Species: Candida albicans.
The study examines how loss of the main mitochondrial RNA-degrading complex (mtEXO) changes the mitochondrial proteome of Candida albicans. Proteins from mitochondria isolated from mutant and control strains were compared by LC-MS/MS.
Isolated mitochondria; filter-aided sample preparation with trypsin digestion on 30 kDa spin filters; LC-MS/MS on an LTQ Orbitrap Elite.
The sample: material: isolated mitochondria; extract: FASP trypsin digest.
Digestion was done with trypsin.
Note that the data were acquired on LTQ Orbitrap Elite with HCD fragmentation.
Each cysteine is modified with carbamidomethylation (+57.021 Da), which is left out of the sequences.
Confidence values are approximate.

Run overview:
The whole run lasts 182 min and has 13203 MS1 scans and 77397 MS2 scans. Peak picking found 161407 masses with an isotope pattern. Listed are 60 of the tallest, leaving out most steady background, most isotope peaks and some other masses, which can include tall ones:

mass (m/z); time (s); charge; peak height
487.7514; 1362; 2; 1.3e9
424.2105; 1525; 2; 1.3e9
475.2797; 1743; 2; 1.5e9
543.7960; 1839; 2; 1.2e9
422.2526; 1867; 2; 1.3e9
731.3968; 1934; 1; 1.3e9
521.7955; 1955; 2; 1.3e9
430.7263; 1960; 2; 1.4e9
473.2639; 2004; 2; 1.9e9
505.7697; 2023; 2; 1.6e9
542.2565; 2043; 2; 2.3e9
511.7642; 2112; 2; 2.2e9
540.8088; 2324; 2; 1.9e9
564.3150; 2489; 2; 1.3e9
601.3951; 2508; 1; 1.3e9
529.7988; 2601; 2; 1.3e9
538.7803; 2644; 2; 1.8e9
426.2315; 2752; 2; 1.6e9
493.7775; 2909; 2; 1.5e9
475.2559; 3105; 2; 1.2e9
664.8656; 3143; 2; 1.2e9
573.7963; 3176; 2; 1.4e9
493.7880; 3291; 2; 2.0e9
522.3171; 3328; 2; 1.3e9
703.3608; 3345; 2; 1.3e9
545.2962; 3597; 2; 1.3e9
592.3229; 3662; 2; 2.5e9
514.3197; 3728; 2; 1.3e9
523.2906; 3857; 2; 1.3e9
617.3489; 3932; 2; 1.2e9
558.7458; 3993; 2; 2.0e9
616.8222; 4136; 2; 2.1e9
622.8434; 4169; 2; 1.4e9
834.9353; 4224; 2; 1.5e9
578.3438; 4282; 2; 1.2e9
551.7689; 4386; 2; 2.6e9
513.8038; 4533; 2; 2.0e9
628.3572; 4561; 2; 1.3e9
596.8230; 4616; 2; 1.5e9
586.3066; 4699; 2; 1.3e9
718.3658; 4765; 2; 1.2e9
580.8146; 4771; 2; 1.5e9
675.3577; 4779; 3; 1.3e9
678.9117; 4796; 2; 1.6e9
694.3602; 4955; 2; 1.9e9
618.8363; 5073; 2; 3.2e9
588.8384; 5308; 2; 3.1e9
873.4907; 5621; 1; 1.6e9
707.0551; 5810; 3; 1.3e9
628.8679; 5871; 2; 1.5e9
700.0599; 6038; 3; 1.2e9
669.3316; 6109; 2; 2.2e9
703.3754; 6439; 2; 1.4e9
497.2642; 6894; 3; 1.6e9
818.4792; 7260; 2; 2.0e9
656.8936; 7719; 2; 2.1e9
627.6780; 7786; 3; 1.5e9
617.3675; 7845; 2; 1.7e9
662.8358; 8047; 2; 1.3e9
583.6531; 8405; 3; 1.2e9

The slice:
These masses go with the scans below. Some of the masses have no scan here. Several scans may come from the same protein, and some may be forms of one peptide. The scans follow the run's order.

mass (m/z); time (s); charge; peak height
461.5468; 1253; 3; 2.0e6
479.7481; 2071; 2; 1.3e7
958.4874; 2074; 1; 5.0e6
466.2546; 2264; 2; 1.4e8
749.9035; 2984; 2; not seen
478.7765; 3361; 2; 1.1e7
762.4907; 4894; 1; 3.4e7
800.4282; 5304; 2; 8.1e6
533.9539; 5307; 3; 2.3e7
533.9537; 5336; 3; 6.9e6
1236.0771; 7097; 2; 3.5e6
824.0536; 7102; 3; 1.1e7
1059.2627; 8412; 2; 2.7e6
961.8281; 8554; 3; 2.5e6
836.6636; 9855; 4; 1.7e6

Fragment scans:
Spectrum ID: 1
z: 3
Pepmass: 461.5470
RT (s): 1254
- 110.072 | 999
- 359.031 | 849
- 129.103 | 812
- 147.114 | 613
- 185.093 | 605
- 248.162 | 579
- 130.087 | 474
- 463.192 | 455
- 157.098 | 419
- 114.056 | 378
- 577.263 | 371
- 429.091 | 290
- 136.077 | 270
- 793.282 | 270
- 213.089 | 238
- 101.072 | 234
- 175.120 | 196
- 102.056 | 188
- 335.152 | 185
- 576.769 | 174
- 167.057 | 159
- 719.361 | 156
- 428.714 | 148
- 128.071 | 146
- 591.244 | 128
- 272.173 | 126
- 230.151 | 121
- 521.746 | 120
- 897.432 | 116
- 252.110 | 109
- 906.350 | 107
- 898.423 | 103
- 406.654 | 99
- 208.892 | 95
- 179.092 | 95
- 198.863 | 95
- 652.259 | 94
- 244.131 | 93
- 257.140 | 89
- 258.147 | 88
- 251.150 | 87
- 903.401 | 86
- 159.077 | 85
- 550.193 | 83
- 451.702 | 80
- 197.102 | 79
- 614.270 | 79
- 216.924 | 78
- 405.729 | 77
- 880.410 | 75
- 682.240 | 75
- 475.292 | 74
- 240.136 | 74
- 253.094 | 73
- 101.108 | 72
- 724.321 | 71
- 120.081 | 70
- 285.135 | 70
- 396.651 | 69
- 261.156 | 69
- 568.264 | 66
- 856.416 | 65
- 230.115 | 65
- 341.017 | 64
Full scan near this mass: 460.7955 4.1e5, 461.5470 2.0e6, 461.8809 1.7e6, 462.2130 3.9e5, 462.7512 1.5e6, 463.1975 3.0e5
Peptide call: unassigned

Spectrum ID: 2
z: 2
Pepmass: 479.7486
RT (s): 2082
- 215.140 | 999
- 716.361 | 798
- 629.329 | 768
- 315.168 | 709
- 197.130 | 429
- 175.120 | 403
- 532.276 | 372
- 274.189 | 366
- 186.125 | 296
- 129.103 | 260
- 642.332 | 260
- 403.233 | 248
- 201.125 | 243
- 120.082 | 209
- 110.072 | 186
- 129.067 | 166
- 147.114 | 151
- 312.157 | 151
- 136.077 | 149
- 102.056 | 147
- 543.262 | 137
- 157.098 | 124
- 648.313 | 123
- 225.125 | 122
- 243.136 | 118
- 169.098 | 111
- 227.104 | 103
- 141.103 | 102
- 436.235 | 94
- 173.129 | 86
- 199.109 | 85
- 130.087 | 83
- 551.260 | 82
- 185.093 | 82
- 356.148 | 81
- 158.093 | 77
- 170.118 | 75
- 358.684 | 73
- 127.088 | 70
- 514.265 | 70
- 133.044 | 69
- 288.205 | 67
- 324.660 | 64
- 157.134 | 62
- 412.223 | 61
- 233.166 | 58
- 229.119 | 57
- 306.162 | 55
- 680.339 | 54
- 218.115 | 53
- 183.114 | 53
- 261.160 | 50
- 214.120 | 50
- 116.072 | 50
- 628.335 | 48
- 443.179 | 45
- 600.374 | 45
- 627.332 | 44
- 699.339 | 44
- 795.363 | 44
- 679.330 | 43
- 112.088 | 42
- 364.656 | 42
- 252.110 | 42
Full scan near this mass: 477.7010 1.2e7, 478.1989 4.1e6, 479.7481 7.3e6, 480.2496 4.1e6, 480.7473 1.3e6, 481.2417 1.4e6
Peptide call: EISPEEVR 99%
Peak labels: 215.140 a2+, 716.361 y6+, 629.329 y5+, 315.168 y5++, 175.120 y1+, 532.276 y4+, 274.189 y2+, 403.233 y3+, 201.125 int. IS, 312.157 b3-H2O+, 102.056 a1+, 157.098 int. SP-CO, 225.125 b2-H2O+, 243.136 b2+, 227.104 int. PE, 173.129 int. IS-CO, 199.109 int. PE-CO, 185.093 int. SP, 356.148 int. PEE, 158.093 y1-NH3+, 358.684 y6++, 514.265 y4-H2O+, 229.119 int. EV, 306.162 y5-H2O++, 183.114 int. IS-H2O, 443.179 int. SPEE, 699.339 y6-NH3+, 112.088 R-NH3 immonium

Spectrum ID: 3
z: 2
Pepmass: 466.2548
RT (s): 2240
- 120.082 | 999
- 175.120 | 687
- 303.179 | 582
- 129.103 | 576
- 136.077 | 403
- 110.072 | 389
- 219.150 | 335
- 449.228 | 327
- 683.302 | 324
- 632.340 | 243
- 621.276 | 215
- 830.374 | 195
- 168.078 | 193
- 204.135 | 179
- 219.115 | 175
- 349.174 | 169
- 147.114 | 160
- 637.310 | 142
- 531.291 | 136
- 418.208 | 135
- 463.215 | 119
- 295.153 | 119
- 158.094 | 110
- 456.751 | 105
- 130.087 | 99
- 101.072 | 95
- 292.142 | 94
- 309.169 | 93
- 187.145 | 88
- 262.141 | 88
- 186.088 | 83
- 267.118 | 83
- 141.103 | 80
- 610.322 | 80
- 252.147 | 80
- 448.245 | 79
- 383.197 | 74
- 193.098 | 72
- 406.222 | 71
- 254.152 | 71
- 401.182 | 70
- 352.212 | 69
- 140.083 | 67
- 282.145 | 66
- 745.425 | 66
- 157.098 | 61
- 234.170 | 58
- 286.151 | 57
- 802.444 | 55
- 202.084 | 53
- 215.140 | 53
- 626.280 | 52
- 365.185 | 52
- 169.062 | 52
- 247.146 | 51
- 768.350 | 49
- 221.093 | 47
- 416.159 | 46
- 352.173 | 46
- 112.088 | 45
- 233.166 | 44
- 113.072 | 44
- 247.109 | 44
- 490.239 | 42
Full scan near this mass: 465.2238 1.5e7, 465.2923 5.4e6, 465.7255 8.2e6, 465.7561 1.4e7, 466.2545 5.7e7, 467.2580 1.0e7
Peptide call: QGITLDQR isolated at M+1 90%
Peak labels: 175.120 y1+, 303.179 y2+, 632.340 y5+, 168.078 b2-H2O+, 531.291 y4+, 418.208 y3+, 158.094 a2+, 456.751 parent-H2O++, 101.072 a1+, 186.088 b2+, 610.322 b6-H2O+, 383.197 b4-NH3+, 401.182 y3-NH3+, 282.145 b3-NH3+, 745.425 y6+, 286.151 y2-NH3+, 802.444 y7+, 169.062 b2-NH3+, 112.088 R-NH3 immonium

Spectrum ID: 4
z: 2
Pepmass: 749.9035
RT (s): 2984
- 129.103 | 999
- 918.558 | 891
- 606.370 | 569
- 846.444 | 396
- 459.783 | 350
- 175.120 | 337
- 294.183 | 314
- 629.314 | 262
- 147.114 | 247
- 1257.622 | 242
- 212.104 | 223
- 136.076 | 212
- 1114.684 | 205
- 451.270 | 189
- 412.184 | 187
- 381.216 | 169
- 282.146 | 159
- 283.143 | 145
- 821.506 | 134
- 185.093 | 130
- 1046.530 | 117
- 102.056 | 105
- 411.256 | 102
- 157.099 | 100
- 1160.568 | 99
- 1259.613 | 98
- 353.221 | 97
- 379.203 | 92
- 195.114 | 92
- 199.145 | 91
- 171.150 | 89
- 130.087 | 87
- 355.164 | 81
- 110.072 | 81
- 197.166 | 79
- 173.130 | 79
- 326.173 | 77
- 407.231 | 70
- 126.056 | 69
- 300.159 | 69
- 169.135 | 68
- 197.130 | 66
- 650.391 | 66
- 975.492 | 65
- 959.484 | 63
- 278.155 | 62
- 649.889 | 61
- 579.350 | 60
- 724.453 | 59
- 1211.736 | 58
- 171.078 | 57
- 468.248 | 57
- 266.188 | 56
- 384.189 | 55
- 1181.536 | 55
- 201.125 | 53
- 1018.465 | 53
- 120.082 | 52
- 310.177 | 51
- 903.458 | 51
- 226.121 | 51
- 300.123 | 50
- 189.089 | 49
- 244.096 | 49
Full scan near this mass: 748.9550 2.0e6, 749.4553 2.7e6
Peptide call: KIPNAEPQEITMK 99%
Peak labels: 129.103 y1-H2O+, 846.444 y7+, 629.314 y11++, 147.114 y1+, 1257.622 y11+, 1046.530 y9+, 102.056 E immonium, 1160.568 y10+, 379.203 y3+, 130.087 y1-NH3+, 975.492 y8+, 278.155 y2+

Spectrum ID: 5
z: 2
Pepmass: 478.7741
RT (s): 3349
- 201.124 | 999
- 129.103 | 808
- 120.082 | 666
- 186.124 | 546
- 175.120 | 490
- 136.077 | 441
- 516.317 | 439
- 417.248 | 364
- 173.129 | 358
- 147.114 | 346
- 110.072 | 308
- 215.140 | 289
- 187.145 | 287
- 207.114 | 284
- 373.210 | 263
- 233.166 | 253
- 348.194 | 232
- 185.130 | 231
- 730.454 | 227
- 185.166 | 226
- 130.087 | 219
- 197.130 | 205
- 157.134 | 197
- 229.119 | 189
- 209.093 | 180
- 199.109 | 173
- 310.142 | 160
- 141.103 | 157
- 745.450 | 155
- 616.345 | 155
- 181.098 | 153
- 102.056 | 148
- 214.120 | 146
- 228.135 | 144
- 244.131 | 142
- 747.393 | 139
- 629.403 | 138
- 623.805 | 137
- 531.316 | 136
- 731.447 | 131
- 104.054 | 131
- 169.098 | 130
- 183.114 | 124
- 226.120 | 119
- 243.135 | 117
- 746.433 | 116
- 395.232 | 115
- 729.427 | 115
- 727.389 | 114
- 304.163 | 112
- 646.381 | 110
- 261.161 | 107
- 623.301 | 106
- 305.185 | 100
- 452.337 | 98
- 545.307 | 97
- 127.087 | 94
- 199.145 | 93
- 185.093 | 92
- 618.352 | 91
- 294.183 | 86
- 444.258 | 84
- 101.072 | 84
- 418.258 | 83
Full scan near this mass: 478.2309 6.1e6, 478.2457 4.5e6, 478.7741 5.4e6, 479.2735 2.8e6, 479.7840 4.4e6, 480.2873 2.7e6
Peptide call: EPTLVIER 90%
Peak labels: 175.120 y1+, 516.317 y4+, 417.248 y3+, 730.454 y6+, 209.093 b2-H2O+, 199.109 a2+, 310.142 b3-H2O+, 102.056 a1+, 629.403 y5+, 304.163 y2+

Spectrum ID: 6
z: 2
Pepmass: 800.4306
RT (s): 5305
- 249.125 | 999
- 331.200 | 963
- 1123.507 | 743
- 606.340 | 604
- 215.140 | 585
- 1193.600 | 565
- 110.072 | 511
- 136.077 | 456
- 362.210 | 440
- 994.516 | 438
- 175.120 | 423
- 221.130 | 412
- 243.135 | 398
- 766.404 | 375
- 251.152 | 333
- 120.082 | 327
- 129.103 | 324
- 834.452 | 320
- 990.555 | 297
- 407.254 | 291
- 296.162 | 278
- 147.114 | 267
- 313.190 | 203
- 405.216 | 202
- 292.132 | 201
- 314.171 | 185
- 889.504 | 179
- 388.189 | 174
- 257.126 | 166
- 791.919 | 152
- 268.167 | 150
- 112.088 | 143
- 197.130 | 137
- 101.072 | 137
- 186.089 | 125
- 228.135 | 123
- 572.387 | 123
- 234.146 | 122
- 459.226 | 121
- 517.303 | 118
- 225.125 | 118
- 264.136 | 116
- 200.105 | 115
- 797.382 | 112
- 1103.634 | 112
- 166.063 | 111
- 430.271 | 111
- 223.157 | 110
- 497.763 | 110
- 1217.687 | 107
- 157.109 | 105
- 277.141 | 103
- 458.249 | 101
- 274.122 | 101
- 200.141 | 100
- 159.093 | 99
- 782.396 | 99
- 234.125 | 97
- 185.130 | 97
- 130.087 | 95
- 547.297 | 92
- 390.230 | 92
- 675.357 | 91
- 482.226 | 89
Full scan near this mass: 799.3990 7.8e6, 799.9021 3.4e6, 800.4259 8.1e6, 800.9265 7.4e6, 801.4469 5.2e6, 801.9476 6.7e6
Peptide call: LHRPFDIDVFNAR 99%
Peak labels: 606.340 y5+, 1193.600 y10+, 110.072 H immonium, 994.516 b8+, 175.120 y1+, 766.404 b6+, 251.152 b2+, 120.082 F immonium, 834.452 y7+, 407.254 b3+, 791.919 parent-NH3++, 112.088 R-NH3 immonium, 223.157 a2+, 497.763 b8++, 157.109 y1-H2O+, 547.297 b9++, 390.230 b3-NH3+, 675.357 y11++

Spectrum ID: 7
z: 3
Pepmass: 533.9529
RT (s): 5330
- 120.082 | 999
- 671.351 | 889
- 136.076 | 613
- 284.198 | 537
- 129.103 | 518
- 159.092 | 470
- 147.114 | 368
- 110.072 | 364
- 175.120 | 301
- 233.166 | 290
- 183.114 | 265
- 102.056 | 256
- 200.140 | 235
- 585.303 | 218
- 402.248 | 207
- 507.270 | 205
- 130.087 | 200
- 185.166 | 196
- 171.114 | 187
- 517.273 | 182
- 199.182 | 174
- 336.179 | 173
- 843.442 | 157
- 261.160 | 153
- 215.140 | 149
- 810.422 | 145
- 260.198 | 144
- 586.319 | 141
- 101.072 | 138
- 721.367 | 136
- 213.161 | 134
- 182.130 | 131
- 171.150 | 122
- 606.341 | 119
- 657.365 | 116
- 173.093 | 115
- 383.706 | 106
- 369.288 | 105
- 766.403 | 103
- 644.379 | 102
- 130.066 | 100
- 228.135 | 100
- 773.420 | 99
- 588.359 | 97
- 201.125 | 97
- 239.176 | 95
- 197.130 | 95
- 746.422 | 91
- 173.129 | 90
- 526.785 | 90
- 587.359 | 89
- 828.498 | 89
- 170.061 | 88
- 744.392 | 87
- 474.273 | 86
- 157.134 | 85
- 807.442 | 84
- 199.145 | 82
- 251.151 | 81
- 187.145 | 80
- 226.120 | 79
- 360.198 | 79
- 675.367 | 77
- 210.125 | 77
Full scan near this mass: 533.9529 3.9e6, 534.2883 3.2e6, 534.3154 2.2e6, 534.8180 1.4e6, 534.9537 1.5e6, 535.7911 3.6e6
Same neutral mass as scan 6, in a different charge state and at about the same time. Recurring here: that scan's b2+, b6+, y1+ and y5+.
Peptide call: LHRPFDIDVFNAR 99%
Peak labels: 120.082 F immonium, 110.072 H immonium, 175.120 y1+, 507.270 y4+, 721.367 y6+, 606.341 y5+, 383.706 b6++, 766.403 b6+, 251.151 b2+, 360.198 y3+

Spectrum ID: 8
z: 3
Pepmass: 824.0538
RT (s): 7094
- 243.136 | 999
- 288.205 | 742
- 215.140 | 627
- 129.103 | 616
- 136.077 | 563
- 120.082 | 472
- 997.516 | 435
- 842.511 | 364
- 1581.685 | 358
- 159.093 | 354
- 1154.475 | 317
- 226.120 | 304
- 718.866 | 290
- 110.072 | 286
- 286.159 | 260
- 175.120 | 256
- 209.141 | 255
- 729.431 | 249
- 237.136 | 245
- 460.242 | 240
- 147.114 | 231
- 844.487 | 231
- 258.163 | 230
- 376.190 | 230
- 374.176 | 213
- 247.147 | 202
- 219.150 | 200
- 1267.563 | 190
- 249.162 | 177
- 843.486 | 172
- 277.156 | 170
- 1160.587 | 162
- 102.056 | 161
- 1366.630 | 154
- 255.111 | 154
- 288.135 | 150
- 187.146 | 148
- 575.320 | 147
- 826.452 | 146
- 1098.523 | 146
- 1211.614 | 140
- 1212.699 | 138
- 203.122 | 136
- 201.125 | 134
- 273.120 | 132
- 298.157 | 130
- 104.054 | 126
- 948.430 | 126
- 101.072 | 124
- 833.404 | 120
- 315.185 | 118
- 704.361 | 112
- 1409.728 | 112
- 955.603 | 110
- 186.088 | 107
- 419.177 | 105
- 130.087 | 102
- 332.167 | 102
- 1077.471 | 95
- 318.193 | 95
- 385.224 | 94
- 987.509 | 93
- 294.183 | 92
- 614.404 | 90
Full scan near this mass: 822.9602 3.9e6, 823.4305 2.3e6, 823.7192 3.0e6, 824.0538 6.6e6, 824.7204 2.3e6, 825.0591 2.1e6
Peptide call: IEMVTWKPMFEEDEETADIR isolated at M+1 99%
Peak labels: 243.136 b2+, 288.205 y2+, 215.140 a2+, 120.082 F immonium, 1581.685 y13+, 159.093 W immonium, 175.120 y1+, 374.176 b3+, 102.056 E immonium, 575.320 y5+, 104.054 M immonium, 948.430 y8+, 833.404 y7+, 704.361 y6+, 332.167 int. MVT, 1077.471 y9+, 385.224 y3-H2O+

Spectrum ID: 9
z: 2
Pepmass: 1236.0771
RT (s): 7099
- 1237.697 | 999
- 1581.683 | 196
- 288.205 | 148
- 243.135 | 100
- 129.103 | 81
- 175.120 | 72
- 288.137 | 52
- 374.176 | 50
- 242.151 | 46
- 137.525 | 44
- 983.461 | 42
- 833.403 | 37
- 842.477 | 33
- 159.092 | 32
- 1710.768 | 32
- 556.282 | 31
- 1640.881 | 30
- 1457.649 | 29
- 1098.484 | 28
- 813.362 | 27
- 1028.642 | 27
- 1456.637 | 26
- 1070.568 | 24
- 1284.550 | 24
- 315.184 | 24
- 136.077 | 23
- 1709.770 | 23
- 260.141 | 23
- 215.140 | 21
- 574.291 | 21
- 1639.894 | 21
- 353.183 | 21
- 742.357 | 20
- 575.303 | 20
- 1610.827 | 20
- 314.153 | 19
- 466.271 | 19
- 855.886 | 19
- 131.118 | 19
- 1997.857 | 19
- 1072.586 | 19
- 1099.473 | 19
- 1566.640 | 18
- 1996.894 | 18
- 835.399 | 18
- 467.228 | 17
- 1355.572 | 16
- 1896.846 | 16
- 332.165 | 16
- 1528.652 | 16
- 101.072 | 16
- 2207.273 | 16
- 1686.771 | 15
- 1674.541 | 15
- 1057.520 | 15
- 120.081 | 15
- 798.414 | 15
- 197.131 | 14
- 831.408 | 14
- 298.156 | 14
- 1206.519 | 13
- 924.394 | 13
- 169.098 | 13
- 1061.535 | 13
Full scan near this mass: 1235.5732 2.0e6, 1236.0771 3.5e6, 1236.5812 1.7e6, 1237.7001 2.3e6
Peptide call: IEMVTWKPMFEEDEETADIR isolated at M+2 99%
Peak labels: 1581.683 y13+, 288.205 y2+, 243.135 b2+, 175.120 y1+, 374.176 b3+, 833.403 y7+, 159.092 W immonium, 1710.768 y14+ 13C, 556.282 b5-H2O+, 1709.770 y14+, 215.140 a2+, 574.291 b5+, 742.357 b6-H2O+, 314.153 int. MVT-H2O, 1996.894 y16+, 332.165 int. MVT, 120.081 F immonium, 1206.519 y10+

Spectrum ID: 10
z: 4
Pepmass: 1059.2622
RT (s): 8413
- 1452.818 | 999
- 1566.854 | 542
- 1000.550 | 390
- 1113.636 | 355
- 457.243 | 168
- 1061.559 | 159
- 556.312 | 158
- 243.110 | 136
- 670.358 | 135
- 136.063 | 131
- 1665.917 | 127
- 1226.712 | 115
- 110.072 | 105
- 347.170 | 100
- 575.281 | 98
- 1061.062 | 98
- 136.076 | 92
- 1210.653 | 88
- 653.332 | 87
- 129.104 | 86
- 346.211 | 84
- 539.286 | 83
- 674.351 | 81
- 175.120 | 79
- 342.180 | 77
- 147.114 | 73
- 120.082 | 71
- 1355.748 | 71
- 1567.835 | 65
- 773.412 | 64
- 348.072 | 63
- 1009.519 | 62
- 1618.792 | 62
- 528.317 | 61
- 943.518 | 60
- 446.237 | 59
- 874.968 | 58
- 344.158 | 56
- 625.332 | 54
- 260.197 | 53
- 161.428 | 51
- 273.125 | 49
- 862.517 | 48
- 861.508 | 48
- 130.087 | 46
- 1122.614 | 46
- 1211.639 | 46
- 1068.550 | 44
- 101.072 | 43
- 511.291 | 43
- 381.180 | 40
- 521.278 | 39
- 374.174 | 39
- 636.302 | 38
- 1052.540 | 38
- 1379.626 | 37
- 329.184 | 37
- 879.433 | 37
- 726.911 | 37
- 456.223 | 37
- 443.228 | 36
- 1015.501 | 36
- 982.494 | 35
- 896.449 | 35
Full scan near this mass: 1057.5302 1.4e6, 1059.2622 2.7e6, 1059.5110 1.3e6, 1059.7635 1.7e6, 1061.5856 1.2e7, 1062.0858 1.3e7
Peptide call: NPYSHQFSNDPYYSFHLPDNTNGIITPHDPIYDILK isolated at M+1 55%
Peak labels: 110.072 H immonium, 347.170 a3+, 136.076 Y immonium, 1210.653 y10+, 129.104 y1-H2O+, 147.114 y1+, 120.082 F immonium, 260.197 y2+, 862.517 y7+ 13C, 861.508 y7+, 130.087 y1-NH3+, 1068.550 y19++, 101.072 Q immonium

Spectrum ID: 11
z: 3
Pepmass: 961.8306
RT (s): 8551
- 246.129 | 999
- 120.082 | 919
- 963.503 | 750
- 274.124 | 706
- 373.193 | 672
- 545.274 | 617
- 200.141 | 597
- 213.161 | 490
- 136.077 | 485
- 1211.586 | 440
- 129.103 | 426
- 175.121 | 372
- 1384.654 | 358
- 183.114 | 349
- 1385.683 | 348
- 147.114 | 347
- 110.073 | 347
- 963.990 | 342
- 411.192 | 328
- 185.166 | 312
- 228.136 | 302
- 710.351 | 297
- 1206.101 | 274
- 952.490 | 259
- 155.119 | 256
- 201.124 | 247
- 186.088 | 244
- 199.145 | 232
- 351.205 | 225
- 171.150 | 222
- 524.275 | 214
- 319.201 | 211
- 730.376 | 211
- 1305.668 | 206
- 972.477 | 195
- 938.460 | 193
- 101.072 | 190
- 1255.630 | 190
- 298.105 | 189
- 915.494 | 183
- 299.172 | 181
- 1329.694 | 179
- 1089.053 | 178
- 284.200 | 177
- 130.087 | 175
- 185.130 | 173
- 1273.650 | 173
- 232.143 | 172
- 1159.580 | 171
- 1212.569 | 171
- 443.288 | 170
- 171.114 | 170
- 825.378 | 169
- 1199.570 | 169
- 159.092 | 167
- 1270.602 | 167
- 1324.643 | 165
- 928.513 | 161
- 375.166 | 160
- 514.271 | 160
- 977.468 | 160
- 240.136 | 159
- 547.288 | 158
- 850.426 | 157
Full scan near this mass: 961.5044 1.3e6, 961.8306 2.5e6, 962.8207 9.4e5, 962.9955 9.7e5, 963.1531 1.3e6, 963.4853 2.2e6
Peptide call: CLVVFSPHRPYLLQDDLSFFETAK isolated at M+1 65%
Peak labels: 246.129 a2+, 120.082 F immonium, 963.503 y16-NH3++, 274.124 b2+, 373.193 b3+, 200.141 y2-H2O+, 136.077 Y immonium, 129.103 y1-H2O+, 147.114 y1+, 110.073 H immonium, 1206.101 y20++, 201.124 y2-NH3+, 319.201 y3+, 101.072 Q immonium, 1255.630 y21++, 1089.053 y18++, 130.087 y1-NH3+, 1273.650 b21-H2O++, 1324.643 b22-NH3++

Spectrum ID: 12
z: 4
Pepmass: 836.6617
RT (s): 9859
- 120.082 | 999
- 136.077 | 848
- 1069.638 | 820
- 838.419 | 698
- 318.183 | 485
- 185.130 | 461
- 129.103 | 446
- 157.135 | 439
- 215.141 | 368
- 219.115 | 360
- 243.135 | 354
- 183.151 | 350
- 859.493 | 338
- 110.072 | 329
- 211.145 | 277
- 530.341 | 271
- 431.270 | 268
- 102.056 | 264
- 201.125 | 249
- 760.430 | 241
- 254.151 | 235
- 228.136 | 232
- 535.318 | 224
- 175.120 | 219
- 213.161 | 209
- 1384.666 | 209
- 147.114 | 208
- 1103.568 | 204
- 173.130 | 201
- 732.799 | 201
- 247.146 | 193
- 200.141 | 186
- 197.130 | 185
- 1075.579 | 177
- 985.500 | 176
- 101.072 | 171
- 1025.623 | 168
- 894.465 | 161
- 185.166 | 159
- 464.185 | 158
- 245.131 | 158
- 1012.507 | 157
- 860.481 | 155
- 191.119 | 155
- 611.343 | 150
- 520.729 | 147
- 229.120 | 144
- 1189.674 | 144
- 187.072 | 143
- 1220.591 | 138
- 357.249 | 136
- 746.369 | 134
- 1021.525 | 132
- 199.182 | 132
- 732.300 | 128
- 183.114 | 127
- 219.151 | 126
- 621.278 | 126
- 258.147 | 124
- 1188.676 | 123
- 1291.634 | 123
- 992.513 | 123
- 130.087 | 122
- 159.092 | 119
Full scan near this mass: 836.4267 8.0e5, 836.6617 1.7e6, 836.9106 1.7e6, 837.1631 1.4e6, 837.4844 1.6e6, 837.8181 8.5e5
Peptide call: ALLPGYDHNNEIMYEVVGESVQSWHLWR isolated at M+1 50%
Peak labels: 136.077 Y immonium, 185.130 b2+, 157.135 a2+, 110.072 H immonium, 102.056 E immonium, 175.120 y1+, 1384.666 y11+, 101.072 Q immonium, 1012.507 y7+, 611.343 y4+, 159.092 W immonium

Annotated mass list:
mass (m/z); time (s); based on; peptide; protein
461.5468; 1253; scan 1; unknown; -
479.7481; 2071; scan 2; EISPEEVR; Phospholipid scramblase (A0A1D8PNY1)
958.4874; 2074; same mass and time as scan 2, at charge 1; EISPEEVR; Phospholipid scramblase (A0A1D8PNY1)
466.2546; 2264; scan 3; QGITLDQR isolated at M+1; Phospholipid scramblase (A0A1D8PNY1)
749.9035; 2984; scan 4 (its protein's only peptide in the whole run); KIPNAEPQEITMK; EFM7 (rests on one peptide)
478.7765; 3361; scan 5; EPTLVIER; Phospholipid scramblase (A0A1D8PNY1)
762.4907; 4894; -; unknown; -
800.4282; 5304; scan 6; LHRPFDIDVFNAR; Phospholipid scramblase (A0A1D8PNY1)
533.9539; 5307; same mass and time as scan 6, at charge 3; LHRPFDIDVFNAR; Phospholipid scramblase (A0A1D8PNY1)
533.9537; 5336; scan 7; LHRPFDIDVFNAR; Phospholipid scramblase (A0A1D8PNY1)
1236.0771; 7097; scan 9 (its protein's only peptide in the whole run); IEMVTWKPMFEEDEETADIR isolated at M+2; EFM7 (rests on one peptide)
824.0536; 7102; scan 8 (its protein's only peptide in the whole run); IEMVTWKPMFEEDEETADIR isolated at M+1; EFM7 (rests on one peptide)
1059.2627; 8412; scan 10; NPYSHQFSNDPYYSFHLPDNTNGIITPHDPIYDILK isolated at M+1 (uncertain); Phospholipid scramblase (A0A1D8PNY1), if the peptide is right
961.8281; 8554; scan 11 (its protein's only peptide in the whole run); CLVVFSPHRPYLLQDDLSFFETAK isolated at M+1 (uncertain); EFM7, if the peptide is right (rests on one peptide)
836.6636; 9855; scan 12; ALLPGYDHNNEIMYEVVGESVQSWHLWR isolated at M+1 (only a guess); Phospholipid scramblase (A0A1D8PNY1), if the peptide is right

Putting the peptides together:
- Scans 2, 3, 5, 6 and 7: 4 peptides of Phospholipid scramblase (CAALFM_C504420WA, A0A1D8PNY1). These scans cover residues 45-52, 106-113, 161-173 and 304-311 of its 345 residues. Scans 10 and 12 may belong here too.
- Scans 4, 8 and 9: 2 peptides of Protein N-terminal and lysine N-methyltransferase EFM7 (EFM7, Q5A013). These scans cover residues 34-46 and 230-249 of its 262 residues. Scan 11 may belong here too.